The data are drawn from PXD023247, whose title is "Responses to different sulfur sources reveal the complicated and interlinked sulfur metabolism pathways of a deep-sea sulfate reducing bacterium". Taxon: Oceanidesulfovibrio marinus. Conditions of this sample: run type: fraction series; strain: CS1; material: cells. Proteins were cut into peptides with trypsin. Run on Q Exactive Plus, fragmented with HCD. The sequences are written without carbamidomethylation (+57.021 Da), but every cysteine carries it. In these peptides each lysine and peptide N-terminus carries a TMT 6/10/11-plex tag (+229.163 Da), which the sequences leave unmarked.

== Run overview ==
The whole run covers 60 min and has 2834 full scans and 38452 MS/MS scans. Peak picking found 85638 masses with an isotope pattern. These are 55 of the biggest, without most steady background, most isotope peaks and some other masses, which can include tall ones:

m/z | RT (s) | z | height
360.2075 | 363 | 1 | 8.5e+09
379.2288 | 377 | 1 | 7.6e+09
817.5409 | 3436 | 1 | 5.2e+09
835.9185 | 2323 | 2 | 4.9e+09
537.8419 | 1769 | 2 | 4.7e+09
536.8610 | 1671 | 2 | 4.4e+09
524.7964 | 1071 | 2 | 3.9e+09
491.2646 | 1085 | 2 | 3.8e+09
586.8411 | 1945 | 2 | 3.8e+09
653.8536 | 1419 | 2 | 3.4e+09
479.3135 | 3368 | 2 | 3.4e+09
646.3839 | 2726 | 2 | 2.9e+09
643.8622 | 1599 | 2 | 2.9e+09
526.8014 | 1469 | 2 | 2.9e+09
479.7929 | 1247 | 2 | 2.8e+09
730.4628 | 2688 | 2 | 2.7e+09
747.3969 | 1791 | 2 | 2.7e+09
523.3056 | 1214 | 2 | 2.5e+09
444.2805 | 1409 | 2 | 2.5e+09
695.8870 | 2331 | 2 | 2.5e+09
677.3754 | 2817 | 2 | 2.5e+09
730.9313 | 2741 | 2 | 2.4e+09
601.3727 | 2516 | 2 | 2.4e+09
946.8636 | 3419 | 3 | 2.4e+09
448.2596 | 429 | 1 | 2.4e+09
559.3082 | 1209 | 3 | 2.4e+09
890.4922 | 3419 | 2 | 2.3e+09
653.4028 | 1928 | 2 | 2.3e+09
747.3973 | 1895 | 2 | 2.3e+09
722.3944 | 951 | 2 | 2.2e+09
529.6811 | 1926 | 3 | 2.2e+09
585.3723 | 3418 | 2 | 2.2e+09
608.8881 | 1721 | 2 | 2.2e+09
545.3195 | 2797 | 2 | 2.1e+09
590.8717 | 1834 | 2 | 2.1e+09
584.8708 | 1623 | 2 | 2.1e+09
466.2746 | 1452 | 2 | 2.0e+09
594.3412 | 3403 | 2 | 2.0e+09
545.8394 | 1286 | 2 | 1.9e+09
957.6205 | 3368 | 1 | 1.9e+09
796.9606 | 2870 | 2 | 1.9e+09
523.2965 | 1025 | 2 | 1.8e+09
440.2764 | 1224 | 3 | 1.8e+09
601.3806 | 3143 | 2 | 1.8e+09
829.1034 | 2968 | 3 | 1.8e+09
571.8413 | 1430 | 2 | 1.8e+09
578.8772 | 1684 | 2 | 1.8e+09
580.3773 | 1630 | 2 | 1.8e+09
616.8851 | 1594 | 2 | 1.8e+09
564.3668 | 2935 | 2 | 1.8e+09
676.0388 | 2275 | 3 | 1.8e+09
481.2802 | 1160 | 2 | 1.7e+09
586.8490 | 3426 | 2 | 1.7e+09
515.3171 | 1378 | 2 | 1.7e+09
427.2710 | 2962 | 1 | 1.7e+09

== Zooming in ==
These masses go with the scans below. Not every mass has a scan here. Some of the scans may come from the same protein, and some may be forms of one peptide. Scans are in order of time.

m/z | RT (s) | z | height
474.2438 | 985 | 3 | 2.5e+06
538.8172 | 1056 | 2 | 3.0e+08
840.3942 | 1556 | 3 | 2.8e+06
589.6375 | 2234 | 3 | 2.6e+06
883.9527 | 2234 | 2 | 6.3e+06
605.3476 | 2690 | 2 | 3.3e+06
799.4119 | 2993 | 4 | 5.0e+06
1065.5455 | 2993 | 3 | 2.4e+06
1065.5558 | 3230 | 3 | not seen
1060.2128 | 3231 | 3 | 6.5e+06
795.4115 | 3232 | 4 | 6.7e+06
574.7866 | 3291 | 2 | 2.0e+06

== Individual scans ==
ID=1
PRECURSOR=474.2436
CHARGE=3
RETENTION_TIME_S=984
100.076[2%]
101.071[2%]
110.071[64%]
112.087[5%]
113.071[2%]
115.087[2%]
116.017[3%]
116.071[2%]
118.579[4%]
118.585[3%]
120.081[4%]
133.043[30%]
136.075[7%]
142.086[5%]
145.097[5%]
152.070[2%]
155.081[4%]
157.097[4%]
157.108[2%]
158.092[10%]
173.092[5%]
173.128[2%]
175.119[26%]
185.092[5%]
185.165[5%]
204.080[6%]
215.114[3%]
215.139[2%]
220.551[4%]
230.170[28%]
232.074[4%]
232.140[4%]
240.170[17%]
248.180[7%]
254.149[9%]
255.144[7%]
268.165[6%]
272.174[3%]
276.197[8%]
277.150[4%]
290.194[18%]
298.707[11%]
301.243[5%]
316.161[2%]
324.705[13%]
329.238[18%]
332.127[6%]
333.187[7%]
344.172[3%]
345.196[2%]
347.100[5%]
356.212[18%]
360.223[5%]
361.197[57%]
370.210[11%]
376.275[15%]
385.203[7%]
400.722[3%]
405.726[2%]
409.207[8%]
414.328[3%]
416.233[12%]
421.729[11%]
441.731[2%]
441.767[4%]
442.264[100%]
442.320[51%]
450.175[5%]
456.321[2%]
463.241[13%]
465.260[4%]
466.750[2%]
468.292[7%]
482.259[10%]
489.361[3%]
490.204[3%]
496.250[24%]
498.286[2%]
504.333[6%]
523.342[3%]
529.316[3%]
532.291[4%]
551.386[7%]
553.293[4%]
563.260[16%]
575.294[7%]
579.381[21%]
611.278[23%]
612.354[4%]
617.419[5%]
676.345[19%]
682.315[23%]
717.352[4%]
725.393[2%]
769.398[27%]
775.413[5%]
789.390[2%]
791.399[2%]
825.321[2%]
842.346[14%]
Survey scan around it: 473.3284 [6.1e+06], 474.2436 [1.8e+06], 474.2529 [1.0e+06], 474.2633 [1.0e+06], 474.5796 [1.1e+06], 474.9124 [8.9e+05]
Candidate sequences:
1) VLHCADYTGR (0.99)
From: L-aspartate oxidase (nadB, A0A6P1ZAY2)
Fragment assignments: [(110.071, "immonium H"), (442.320, "b2"), (133.043, "immonium C(cam)"), (230.170, "tag ion"), (175.119, "y1"), (496.250, "y4"), (611.278, "y5"), (682.315, "y6"), (579.381, "b3"), (329.238, "b1"), (290.194, "b3(2+)"), (842.346, "y7"), (463.241, "b6(2+)"), (370.210, "b4(2+)"), (158.092, "y1-17"), (333.187, "y3"), (551.386, "a3"), (136.075, "immonium Y"), (204.080, "CA-28 internal"), (301.243, "a1"), (112.087, "immonium R-17"), (347.100, "CAD internal"), (232.140, "y2"), (232.074, "CA internal"), (414.328, "a2"), (215.114, "y2-17"), (490.204, "y8(2+)"), (316.161, "y3-17"), (825.321, "y7-17"), (157.108, "y1-18"), (405.726, "b5(2+)")]

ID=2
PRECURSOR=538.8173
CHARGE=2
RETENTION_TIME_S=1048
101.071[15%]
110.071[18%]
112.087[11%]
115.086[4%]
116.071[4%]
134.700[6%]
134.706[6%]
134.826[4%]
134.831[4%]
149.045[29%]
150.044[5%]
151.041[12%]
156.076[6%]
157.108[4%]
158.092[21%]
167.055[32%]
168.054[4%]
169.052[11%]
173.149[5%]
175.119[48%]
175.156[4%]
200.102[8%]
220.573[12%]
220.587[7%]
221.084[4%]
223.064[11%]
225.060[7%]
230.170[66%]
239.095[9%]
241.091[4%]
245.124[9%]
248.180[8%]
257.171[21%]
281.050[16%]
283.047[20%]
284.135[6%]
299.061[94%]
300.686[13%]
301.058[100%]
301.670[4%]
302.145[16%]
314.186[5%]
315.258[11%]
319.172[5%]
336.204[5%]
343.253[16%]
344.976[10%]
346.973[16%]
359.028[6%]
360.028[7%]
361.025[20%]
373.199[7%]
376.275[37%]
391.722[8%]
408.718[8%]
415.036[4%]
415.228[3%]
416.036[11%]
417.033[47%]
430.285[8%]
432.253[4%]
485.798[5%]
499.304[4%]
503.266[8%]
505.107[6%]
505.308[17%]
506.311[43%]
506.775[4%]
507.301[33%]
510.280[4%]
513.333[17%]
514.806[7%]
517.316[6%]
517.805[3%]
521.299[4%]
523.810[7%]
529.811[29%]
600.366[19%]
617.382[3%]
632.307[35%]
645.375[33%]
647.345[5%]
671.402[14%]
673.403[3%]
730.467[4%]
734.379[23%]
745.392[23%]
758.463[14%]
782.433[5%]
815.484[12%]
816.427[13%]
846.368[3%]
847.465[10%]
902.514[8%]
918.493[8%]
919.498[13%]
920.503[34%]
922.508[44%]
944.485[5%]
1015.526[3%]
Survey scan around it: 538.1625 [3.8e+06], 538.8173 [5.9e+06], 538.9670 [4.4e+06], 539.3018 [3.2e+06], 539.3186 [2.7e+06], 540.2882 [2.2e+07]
Candidate sequences:
1) LSSQIGSR (0.99)
From: (Fe-S)-binding protein (E8L03_01895, A0ABX6NAZ3)
Fragment assignments: [(230.170, "tag ion"), (175.119, "y1"), (645.375, "b4"), (529.811, "prec-18(2+)"), (734.379, "y7"), (158.092, "y1-17"), (302.145, "y3-17"), (343.253, "b1"), (101.071, "immonium Q"), (758.463, "b5"), (815.484, "b6"), (112.087, "immonium R-17"), (315.258, "a1"), (245.124, "y2-17"), (902.514, "b7"), (430.285, "b2"), (517.316, "b3"), (647.345, "y6"), (319.172, "y3"), (499.304, "b3-18"), (730.467, "a5"), (432.253, "y4"), (157.108, "y1-18"), (415.228, "y4-17"), (617.382, "a4")]
Apparently also in the isolation window: ASDELAQASHK/3 at m/z 538.97, with y1 376.275, b3 503.266, y2 513.333, y3 600.366, b4 632.307, y4 671.402, b5 745.392, b6 816.427, b7 944.485, b8 1015.526

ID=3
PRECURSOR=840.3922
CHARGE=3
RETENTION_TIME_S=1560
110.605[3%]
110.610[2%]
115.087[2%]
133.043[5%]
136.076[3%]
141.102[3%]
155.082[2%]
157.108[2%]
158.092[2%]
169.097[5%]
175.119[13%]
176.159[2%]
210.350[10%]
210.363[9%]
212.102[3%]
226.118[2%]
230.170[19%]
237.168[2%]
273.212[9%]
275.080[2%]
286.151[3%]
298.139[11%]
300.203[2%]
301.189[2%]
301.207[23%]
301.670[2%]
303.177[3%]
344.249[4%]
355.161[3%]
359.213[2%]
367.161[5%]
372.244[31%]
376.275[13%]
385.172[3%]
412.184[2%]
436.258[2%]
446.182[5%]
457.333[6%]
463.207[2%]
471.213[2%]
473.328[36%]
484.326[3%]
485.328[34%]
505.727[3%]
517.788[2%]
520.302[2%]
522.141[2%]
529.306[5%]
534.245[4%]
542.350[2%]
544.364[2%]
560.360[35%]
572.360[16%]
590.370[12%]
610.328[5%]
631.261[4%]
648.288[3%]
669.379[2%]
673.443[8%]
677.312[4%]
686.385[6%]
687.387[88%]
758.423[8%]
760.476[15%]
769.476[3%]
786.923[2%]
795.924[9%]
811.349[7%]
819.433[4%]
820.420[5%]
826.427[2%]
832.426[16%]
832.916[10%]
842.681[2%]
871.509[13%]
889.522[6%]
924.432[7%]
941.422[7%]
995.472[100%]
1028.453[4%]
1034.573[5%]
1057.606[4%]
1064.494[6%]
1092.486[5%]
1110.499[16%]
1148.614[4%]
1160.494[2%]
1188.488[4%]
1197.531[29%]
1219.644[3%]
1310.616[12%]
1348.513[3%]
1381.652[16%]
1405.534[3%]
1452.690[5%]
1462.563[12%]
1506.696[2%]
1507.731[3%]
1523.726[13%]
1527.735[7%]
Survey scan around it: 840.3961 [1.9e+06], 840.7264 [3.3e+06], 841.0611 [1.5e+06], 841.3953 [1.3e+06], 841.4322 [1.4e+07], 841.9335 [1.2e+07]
Candidate sequences:
1) ECGTYTSCCGGPAESISPK (0.99)
From: (Fe-S)-binding protein (E8L03_01895, A0ABX6NAZ3)
Fragment assignments: [(473.328, "y2"), (560.360, "y3"), (230.170, "tag ion"), (760.476, "y5"), (871.509, "y6-18"), (376.275, "y1"), (1462.563, "b11"), (298.139, "PAE internal"), (673.443, "y4"), (941.422, "b6"), (889.522, "y6"), (529.306, "y8(2+)"), (133.043, "immonium C(cam)"), (1028.453, "b7"), (677.312, "b4"), (1057.606, "y8"), (1188.488, "b8"), (385.172, "PAES internal"), (1348.513, "b9"), (1405.534, "b10"), (136.076, "immonium Y"), (355.161, "GPAE internal"), (212.102, "GGP internal"), (542.350, "y3-18"), (520.302, "y8-18(2+)"), (359.213, "b1"), (226.118, "GPA internal"), (275.080, "CGG internal"), (1160.494, "a8"), (436.258, "y6-18(2+)"), (237.168, "y2(2+)")]

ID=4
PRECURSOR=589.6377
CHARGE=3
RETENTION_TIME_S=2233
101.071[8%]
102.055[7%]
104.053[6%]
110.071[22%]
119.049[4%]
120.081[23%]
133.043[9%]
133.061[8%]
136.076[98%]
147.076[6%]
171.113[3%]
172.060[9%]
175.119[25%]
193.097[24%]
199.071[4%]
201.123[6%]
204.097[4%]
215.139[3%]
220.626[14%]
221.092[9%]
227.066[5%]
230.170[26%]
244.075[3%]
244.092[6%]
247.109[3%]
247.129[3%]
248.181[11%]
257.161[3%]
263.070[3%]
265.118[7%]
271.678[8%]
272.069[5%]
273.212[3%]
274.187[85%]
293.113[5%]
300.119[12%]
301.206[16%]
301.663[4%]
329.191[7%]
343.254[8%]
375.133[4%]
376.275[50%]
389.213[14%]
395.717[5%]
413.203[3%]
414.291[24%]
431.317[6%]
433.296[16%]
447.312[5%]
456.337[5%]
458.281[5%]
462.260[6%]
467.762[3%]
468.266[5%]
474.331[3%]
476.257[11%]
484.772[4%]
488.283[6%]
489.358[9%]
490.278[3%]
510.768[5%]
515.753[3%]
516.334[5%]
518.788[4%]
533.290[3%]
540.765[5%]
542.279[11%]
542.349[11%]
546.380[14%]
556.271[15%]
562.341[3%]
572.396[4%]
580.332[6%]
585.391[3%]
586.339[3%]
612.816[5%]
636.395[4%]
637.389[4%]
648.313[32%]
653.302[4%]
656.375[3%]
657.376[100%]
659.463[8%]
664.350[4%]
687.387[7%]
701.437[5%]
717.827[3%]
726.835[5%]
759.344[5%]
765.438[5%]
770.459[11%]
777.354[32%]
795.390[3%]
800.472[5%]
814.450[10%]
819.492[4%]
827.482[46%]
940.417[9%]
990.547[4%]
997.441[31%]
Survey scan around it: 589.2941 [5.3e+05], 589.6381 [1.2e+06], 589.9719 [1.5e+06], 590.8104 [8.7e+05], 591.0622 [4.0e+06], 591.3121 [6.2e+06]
Candidate sequences:
1) ALQDLGYECVDVR (0.99)
From: (Fe-S)-binding protein (E8L03_01895, A0ABX6NAZ3)
Fragment assignments: [(657.376, "b4"), (136.076, "immonium Y"), (274.187, "y2"), (827.482, "b6"), (648.313, "y5"), (777.354, "y6"), (997.441, "y8"), (230.170, "tag ion"), (175.119, "y1"), (414.291, "b2"), (193.097, "GY-28 internal"), (301.206, "b1"), (389.213, "y3"), (542.349, "b3"), (770.459, "b5"), (221.092, "GY internal"), (940.417, "y7"), (133.043, "immonium C(cam)"), (101.071, "immonium Q"), (265.118, "YE-28 internal"), (102.055, "immonium E"), (488.283, "y4"), (244.092, "QD internal"), (293.113, "YE internal"), (759.344, "y6-18"), (375.133, "CVD internal"), (990.547, "b7"), (257.161, "y2-17"), (273.212, "a1"), (171.113, "LG internal")]

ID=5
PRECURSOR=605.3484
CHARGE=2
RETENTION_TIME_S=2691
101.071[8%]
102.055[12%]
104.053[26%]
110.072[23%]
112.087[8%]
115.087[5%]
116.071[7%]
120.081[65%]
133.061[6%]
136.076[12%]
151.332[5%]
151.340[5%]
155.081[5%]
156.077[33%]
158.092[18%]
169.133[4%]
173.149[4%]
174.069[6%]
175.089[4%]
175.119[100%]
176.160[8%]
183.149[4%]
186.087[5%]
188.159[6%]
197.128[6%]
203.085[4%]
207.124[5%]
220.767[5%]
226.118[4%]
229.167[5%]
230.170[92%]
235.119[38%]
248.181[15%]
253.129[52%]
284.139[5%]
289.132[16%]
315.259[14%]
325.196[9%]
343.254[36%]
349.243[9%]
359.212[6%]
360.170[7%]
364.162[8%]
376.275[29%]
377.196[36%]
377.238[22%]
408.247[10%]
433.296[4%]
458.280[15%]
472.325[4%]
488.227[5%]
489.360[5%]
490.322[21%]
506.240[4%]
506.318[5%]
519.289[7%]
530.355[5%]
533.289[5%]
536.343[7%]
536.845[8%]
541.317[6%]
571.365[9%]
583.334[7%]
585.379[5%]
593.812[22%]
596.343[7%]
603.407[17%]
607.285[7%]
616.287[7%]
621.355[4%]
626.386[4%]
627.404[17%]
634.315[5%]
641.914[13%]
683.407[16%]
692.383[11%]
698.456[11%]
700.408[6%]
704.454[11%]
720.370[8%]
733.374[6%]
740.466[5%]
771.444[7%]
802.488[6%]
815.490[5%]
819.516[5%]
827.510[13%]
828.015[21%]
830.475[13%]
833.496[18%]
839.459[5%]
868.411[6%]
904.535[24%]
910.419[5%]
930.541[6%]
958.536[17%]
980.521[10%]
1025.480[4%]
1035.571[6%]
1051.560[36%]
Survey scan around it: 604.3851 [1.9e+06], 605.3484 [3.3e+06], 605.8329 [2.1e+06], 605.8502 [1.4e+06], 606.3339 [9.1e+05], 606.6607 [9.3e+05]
Candidate sequences:
1) FLITEAMR (0.99)
From: L-aspartate oxidase (nadB, A0A6P1ZAY2)
Fragment assignments: [(175.119, "y1"), (230.170, "tag ion"), (120.081, "immonium F"), (377.196, "y3"), (104.053, "immonium M"), (904.535, "b6"), (377.238, "b1"), (490.322, "b2"), (158.092, "y1-17"), (833.496, "b5"), (603.407, "b3"), (289.132, "y2-17"), (102.055, "immonium E"), (704.454, "b4"), (349.243, "a1"), (720.370, "y6"), (112.087, "immonium R-17"), (607.285, "y5"), (360.170, "y3-17"), (596.343, "prec-18(2+)"), (1035.571, "b7"), (815.490, "b5-18"), (488.227, "y4-18"), (506.240, "y4")]

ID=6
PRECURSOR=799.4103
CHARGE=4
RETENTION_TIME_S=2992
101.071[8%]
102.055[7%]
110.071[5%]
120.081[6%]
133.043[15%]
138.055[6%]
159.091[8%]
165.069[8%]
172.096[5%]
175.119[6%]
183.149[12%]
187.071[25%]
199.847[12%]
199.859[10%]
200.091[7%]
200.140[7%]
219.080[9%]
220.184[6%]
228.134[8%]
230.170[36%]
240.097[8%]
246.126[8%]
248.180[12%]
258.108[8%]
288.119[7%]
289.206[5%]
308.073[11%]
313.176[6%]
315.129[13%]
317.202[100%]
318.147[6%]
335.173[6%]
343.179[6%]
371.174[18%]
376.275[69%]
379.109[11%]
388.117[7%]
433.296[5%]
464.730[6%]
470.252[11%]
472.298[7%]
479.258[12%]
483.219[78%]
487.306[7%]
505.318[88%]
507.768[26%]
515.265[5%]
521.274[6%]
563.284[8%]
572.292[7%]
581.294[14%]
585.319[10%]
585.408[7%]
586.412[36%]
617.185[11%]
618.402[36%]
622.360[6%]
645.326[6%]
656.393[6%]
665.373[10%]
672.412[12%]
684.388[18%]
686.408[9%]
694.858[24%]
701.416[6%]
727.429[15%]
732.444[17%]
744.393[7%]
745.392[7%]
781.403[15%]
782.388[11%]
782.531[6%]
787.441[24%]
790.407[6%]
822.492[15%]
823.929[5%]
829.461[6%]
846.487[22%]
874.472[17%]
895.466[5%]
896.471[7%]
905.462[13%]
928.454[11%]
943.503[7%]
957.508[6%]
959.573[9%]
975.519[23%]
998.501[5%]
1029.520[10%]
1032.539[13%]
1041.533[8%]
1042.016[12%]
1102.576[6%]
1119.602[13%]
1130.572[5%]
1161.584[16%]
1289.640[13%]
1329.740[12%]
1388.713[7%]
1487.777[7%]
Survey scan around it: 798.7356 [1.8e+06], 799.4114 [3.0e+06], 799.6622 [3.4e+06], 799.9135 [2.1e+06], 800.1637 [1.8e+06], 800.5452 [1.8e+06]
Candidate sequences:
1) LESLDSTGEQVVAM[+15.9949]CPICLNNLEK (0.99)
From: (Fe-S)-binding protein (E8L03_01895, A0ABX6NAZ3)
Fragment assignments: [(505.318, "y2"), (376.275, "y1"), (618.402, "y3"), (230.170, "tag ion"), (787.441, "b5"), (975.519, "b7"), (846.487, "y5"), (371.174, "CPI internal"), (732.444, "y4"), (874.472, "b6"), (1161.584, "b9"), (133.043, "immonium C(cam)"), (1289.640, "b10"), (1032.539, "b8"), (315.129, "GEQ internal"), (1119.602, "y7"), (1329.740, "y9"), (672.412, "b4"), (379.109, "AM[+15.9949]C internal"), (665.373, "y9(2+)"), (959.573, "y6"), (101.071, "immonium Q"), (745.392, "y10(2+)"), (102.055, "immonium E"), (288.119, "TGE internal"), (487.306, "y2-18"), (1388.713, "b11"), (472.298, "b2"), (1487.777, "b12"), (829.461, "y5-17"), (957.508, "b7-18"), (318.147, "VAM[+15.9949] internal"), (1102.576, "y7-17")]

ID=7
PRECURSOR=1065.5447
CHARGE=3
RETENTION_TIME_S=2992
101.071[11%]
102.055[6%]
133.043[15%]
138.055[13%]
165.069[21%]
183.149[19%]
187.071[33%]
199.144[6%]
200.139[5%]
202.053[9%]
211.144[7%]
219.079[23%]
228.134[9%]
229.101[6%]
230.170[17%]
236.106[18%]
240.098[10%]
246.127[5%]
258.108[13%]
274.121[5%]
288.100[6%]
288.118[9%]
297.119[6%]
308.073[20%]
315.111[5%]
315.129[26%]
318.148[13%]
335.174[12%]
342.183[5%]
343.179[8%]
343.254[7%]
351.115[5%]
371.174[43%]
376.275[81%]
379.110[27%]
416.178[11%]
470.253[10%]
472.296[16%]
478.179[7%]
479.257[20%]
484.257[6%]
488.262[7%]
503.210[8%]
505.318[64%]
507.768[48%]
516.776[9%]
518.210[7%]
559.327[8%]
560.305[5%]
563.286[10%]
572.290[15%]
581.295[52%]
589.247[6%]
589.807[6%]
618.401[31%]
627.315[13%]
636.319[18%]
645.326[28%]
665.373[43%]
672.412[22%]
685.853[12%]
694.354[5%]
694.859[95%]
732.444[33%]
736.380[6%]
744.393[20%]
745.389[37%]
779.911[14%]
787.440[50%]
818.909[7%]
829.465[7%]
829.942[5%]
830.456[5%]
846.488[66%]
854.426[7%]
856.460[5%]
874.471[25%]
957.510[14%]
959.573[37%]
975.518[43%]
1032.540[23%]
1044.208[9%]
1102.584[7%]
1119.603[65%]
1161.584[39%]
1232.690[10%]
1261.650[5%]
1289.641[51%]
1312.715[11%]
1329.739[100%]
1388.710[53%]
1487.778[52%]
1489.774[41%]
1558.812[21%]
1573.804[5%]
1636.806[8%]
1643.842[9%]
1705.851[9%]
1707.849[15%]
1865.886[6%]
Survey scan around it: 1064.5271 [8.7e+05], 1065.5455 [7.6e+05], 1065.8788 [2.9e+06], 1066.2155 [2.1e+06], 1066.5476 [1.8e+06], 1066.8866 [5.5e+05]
The same neutral mass as scan 6, in a different charge state and at about the same time. The peaks in common include scan 6's y3, y4, y5, y6, y7, y9, y9(2+) and y10(2+).
Candidate sequences:
1) LESLDSTGEQVVAM[+15.9949]CPICLNNLEK (0.99)
From: (Fe-S)-binding protein (E8L03_01895, A0ABX6NAZ3)
Fragment assignments: [(1329.739, "y9"), (376.275, "y1"), (846.488, "y5"), (1119.603, "y7"), (505.318, "y2"), (1388.710, "b11"), (1487.778, "b12"), (1289.641, "b10"), (787.440, "b5"), (371.174, "CPI internal"), (665.373, "y9(2+)"), (975.518, "b7"), (1489.774, "y10"), (1161.584, "b9"), (959.573, "y6"), (745.389, "y10(2+)"), (732.444, "y4"), (187.071, "GE internal"), (618.401, "y3"), (379.110, "AM[+15.9949]C internal"), (315.129, "GEQ internal"), (874.471, "b6"), (219.079, "AM[+15.9949] internal"), (1032.540, "b8"), (672.412, "b4"), (1558.812, "b13"), (308.073, "M[+15.9949]C internal"), (183.149, "PI-28 internal"), (230.170, "tag ion"), (472.296, "b2"), (1707.849, "y12"), (133.043, "immonium C(cam)"), (957.510, "b7-18"), (318.148, "VAM[+15.9949] internal"), (258.108, "EQ internal"), (101.071, "immonium Q"), (1312.715, "y9-17"), (416.178, "TGEQ internal"), (1232.690, "y8"), (240.098, "EQ-18 internal"), (288.118, "TGE internal"), (228.134, "QV internal"), (1044.208, "prec-64(3+)"), (1643.842, "y12-64"), (1705.851, "b14"), (559.327, "b3"), (1636.806, "y11"), (211.144, "PI internal"), (818.909, "y11(2+)"), (518.210, "M[+15.9949]CPI internal"), (829.465, "y5-17"), (343.254, "b1"), (854.426, "y12(2+)"), (1102.584, "y7-17"), (478.179, "VAM[+15.9949]C internal"), (736.380, "y10-18(2+)"), (297.119, "GEQ-18 internal"), (199.144, "VV internal"), (1865.886, "b15"), (102.055, "immonium E"), (484.257, "PICL internal"), (1261.650, "a10"), (560.305, "y7(2+)"), (274.121, "IC internal"), (200.139, "QV-28 internal"), (856.460, "b6-18"), (246.127, "IC-28 internal")]

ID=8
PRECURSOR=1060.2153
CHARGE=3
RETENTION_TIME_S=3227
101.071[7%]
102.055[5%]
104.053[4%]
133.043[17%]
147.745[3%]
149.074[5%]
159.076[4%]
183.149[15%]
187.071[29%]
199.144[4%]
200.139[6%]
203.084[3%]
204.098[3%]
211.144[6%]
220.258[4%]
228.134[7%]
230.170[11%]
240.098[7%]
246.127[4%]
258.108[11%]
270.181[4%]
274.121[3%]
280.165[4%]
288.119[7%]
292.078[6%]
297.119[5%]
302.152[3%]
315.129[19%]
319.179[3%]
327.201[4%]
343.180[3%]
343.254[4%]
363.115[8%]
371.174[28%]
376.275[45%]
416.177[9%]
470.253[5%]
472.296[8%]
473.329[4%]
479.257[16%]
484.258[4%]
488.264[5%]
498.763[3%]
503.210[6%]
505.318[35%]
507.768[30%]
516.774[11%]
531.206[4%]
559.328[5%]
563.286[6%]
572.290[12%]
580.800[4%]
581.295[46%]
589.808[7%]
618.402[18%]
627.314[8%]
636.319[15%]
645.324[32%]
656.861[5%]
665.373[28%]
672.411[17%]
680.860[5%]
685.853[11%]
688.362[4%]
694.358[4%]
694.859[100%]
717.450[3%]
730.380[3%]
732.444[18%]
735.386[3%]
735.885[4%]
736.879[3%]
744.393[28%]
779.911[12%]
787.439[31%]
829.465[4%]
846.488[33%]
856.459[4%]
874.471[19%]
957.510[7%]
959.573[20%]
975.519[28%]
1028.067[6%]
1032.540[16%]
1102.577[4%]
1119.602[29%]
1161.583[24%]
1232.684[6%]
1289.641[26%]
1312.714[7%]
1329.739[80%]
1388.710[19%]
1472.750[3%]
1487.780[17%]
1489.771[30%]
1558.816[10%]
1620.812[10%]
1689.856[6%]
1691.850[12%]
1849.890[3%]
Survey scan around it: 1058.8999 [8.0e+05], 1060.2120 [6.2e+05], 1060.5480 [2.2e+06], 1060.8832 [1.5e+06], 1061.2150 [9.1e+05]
Compared with scan 6, the neutral mass is about 15.99 Da lighter. Shared peaks include scan 6's y2, y3, y4, y5, y6, y7, y9 and y9(2+).
Candidate sequences:
1) LESLDSTGEQVVAMCPICLNNLEK (0.99)
From: (Fe-S)-binding protein (E8L03_01895, A0ABX6NAZ3)
Fragment assignments: [(1329.739, "y9"), (376.275, "y1"), (505.318, "y2"), (846.488, "y5"), (787.439, "b5"), (1489.771, "y10"), (1119.602, "y7"), (187.071, "GE internal"), (975.519, "b7"), (371.174, "CPI internal"), (665.373, "y9(2+)"), (1289.641, "b10"), (1161.583, "b9"), (959.573, "y6"), (874.471, "b6"), (1388.710, "b11"), (315.129, "GEQ internal"), (618.402, "y3"), (732.444, "y4"), (133.043, "immonium C(cam)"), (672.411, "b4"), (1487.780, "b12"), (1032.540, "b8"), (183.149, "PI-28 internal"), (1691.850, "y12"), (258.108, "EQ internal"), (230.170, "tag ion"), (1558.816, "b13"), (1620.812, "y11"), (416.177, "TGEQ internal"), (363.115, "AMC internal"), (472.296, "b2"), (1312.714, "y9-17"), (228.134, "QV internal"), (101.071, "immonium Q"), (240.098, "EQ-18 internal"), (957.510, "b7-18"), (288.119, "TGE internal"), (211.144, "PI internal"), (1689.856, "b14"), (292.078, "MC internal"), (1232.684, "y8"), (200.139, "QV-28 internal"), (297.119, "GEQ-18 internal"), (102.055, "immonium E"), (559.328, "b3"), (656.861, "y9-17(2+)"), (531.206, "CPIC internal"), (199.144, "VV internal"), (343.254, "b1"), (246.127, "IC-28 internal"), (270.181, "VVA internal"), (829.465, "y5-17"), (327.201, "QVV internal"), (856.459, "b6-18"), (159.076, "TG internal"), (104.053, "immonium M"), (484.258, "PICL internal"), (736.879, "y10-17(2+)"), (302.152, "VAM internal"), (274.121, "IC internal"), (1472.750, "y10-17"), (1849.890, "b15"), (203.084, "AM internal")]

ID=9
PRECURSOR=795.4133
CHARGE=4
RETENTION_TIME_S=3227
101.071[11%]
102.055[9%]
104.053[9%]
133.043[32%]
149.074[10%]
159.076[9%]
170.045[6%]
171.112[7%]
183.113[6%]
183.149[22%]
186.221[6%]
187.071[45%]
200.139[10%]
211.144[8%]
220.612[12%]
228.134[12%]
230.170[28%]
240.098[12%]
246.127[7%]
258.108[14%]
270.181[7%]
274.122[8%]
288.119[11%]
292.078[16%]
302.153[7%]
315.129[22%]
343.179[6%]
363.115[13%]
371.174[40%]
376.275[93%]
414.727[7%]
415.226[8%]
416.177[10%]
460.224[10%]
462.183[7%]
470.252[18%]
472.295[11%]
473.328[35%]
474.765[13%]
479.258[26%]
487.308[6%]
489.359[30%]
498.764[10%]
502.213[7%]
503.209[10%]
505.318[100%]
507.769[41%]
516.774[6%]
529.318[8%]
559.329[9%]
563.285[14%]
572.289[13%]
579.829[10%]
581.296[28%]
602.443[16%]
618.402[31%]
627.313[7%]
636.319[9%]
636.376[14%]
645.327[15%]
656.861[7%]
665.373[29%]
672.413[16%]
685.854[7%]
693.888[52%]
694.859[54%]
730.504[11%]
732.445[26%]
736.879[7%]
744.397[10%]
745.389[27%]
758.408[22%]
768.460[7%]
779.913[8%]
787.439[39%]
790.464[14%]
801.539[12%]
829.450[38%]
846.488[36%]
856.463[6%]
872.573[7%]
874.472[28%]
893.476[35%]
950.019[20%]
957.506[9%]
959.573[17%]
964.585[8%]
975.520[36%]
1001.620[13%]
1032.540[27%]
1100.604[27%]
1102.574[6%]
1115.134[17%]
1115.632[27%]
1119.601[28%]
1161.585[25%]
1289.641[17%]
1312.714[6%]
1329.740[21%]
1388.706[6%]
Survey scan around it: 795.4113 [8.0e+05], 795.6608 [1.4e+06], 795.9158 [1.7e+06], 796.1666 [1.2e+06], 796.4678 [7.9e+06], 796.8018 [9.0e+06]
Same neutral mass as scan 8, in a different charge state and at about the same time. Shared peaks include scan 8's y2, y3, y4, y5, y6, y7, y9 and y9(2+).
Candidate sequences:
1) LESLDSTGEQVVAMCPICLNNLEK (0.99)
From: (Fe-S)-binding protein (E8L03_01895, A0ABX6NAZ3)
Fragment assignments: [(505.318, "y2"), (376.275, "y1"), (371.174, "CPI internal"), (787.439, "b5"), (846.488, "y5"), (975.520, "b7"), (133.043, "immonium C(cam)"), (618.402, "y3"), (665.373, "y9(2+)"), (874.472, "b6"), (1119.601, "y7"), (230.170, "tag ion"), (745.389, "y10(2+)"), (1032.540, "b8"), (732.445, "y4"), (1161.585, "b9"), (315.129, "GEQ internal"), (1329.740, "y9"), (1289.641, "b10"), (959.573, "y6"), (672.413, "b4"), (363.115, "AMC internal"), (101.071, "immonium Q"), (288.119, "TGE internal"), (472.295, "b2"), (416.177, "TGEQ internal"), (559.329, "b3"), (102.055, "immonium E"), (104.053, "immonium M"), (957.506, "b7-18"), (502.213, "MCPI internal"), (270.181, "VVA internal"), (736.879, "y10-17(2+)"), (302.153, "VAM internal"), (656.861, "y9-17(2+)"), (462.183, "VAMC internal"), (487.308, "y2-18"), (1388.706, "b11"), (856.463, "b6-18"), (1312.714, "y9-17")]

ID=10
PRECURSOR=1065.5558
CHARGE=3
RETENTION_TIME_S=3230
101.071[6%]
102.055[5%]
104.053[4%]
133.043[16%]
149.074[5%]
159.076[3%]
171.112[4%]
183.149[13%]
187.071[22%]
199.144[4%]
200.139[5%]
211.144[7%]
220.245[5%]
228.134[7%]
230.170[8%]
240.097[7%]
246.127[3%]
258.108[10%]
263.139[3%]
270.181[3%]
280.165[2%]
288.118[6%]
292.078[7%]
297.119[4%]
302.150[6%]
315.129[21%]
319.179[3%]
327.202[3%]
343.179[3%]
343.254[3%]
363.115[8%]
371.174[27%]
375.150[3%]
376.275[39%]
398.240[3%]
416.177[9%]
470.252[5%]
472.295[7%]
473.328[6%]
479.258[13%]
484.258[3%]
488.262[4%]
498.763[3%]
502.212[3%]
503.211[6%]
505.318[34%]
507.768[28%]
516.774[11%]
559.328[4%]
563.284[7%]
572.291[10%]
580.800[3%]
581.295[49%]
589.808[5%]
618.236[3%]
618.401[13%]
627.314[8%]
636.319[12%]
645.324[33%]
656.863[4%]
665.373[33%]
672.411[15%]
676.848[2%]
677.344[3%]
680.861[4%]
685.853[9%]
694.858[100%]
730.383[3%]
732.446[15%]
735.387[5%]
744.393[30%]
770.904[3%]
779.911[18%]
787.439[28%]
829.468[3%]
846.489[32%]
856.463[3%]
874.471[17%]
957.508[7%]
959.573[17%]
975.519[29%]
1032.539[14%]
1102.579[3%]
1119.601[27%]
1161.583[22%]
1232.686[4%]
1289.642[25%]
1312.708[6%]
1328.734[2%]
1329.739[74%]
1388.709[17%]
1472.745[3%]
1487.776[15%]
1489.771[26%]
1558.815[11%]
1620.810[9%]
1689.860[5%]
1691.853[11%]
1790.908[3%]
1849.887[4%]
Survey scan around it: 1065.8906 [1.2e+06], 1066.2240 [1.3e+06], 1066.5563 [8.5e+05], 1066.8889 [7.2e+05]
Same precursor as scan 7, but 4 min later. Recurring here: that scan's y4, y5, y6, y7, y8, y9, y9(2+) and y10.
Candidate sequences:
1) LESLDSTGEQVVAM[+15.9949]CPICLNNLEK (0.90)
From: (Fe-S)-binding protein (E8L03_01895, A0ABX6NAZ3)
Fragment assignments: [(1329.739, "y9"), (376.275, "y1"), (505.318, "y2"), (665.373, "y9(2+)"), (846.489, "y5"), (975.519, "b7"), (787.439, "b5"), (1119.601, "y7"), (371.174, "CPI internal"), (1489.771, "y10"), (1289.642, "b10"), (187.071, "GE internal"), (1161.583, "b9"), (315.129, "GEQ internal"), (1388.709, "b11"), (959.573, "y6"), (874.471, "b6"), (133.043, "immonium C(cam)"), (732.446, "y4"), (1487.776, "b12"), (672.411, "b4"), (1032.539, "b8"), (618.401, "y3"), (183.149, "PI-28 internal"), (1558.815, "b13"), (258.108, "EQ internal"), (416.177, "TGEQ internal"), (230.170, "tag ion"), (211.144, "PI internal"), (240.097, "EQ-18 internal"), (472.295, "b2"), (228.134, "QV internal"), (957.508, "b7-18"), (101.071, "immonium Q"), (1312.708, "y9-17"), (288.118, "TGE internal"), (102.055, "immonium E"), (200.139, "QV-28 internal"), (199.144, "VV internal"), (1232.686, "y8"), (171.112, "VA internal"), (297.119, "GEQ-18 internal"), (559.328, "b3"), (656.863, "y9-17(2+)"), (104.053, "immonium M"), (270.181, "VVA internal"), (1472.745, "y10-17"), (1102.579, "y7-17"), (829.468, "y5-17"), (343.254, "b1"), (375.150, "STGE internal"), (327.202, "QVV internal"), (856.463, "b6-18"), (159.076, "TG internal"), (398.240, "QVVA internal"), (484.258, "PICL internal")]

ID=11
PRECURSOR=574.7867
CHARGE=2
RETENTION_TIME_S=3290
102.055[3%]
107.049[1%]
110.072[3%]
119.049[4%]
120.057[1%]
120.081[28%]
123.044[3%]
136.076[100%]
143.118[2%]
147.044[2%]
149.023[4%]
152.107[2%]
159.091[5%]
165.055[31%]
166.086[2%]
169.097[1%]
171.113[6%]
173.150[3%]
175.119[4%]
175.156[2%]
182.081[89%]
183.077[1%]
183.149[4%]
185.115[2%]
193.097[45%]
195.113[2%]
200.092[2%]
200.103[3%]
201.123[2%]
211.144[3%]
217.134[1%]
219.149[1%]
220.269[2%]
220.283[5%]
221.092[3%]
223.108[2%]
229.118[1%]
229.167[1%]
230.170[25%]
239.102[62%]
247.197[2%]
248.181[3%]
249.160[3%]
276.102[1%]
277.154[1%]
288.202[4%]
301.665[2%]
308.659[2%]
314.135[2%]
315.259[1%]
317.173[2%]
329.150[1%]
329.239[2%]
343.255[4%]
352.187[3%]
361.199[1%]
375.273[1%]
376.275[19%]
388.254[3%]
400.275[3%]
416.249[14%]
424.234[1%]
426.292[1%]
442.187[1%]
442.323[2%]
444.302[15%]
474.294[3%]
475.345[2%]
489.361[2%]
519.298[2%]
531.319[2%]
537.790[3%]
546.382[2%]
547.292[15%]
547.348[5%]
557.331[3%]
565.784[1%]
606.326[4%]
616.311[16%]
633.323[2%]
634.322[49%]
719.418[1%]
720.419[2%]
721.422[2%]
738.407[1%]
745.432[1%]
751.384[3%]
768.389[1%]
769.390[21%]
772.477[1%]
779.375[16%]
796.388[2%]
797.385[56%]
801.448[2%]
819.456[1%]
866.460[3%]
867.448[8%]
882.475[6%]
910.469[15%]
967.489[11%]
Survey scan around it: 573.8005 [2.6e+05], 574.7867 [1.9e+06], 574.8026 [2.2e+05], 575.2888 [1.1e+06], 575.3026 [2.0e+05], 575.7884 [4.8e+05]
Candidate sequences:
1) WMSYLGY (0.98)
From: (Fe-S)-binding protein (E8L03_01895, A0ABX6NAZ3)
Fragment assignments: [(136.076, "immonium Y"), (182.081, "y1"), (239.102, "y2"), (797.385, "b4"), (634.322, "b3"), (230.170, "tag ion"), (769.390, "a4"), (616.311, "b3-18"), (779.375, "b4-18"), (547.292, "b2"), (910.469, "b5"), (416.249, "b1"), (967.489, "b6"), (882.475, "a5"), (171.113, "LG internal"), (159.091, "immonium W"), (606.326, "a3"), (388.254, "a1"), (352.187, "y3"), (249.160, "YL-28 internal"), (221.092, "y2-18"), (519.298, "a2"), (143.118, "LG-28 internal"), (565.784, "prec-18(2+)"), (277.154, "YL internal")]

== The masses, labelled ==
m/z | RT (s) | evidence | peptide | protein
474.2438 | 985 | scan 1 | VLHCADYTGR | nadB
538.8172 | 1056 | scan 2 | LSSQIGSR | (Fe-S)-binding protein (A0ABX6NAZ3)
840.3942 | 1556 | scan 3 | ECGTYTSCCGGPAESISPK | (Fe-S)-binding protein (A0ABX6NAZ3)
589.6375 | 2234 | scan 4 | ALQDLGYECVDVR | (Fe-S)-binding protein (A0ABX6NAZ3)
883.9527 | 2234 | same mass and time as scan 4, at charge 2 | ALQDLGYECVDVR | (Fe-S)-binding protein (A0ABX6NAZ3)
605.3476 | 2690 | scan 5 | FLITEAMR | nadB
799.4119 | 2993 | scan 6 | LESLDSTGEQVVAM[+15.9949]CPICLNNLEK | (Fe-S)-binding protein (A0ABX6NAZ3)
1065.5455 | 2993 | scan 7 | LESLDSTGEQVVAM[+15.9949]CPICLNNLEK | (Fe-S)-binding protein (A0ABX6NAZ3)
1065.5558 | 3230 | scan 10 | LESLDSTGEQVVAM[+15.9949]CPICLNNLEK | (Fe-S)-binding protein (A0ABX6NAZ3)
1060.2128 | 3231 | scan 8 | LESLDSTGEQVVAMCPICLNNLEK | (Fe-S)-binding protein (A0ABX6NAZ3)
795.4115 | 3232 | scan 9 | LESLDSTGEQVVAMCPICLNNLEK | (Fe-S)-binding protein (A0ABX6NAZ3)
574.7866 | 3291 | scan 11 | WMSYLGY | (Fe-S)-binding protein (A0ABX6NAZ3)

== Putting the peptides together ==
- Scans 1 and 5: 2 peptides of L-aspartate oxidase (nadB, A0A6P1ZAY2). These scans cover residues 130-139 and 263-270 of its 528 residues.
- Scans 2, 3, 4, 6, 7, 8, 9, 10 and 11: 5 peptides of (Fe-S)-binding protein (E8L03_01895, A0ABX6NAZ3). These scans cover residues 73-79, 228-267 and 269-292 of its 308 residues.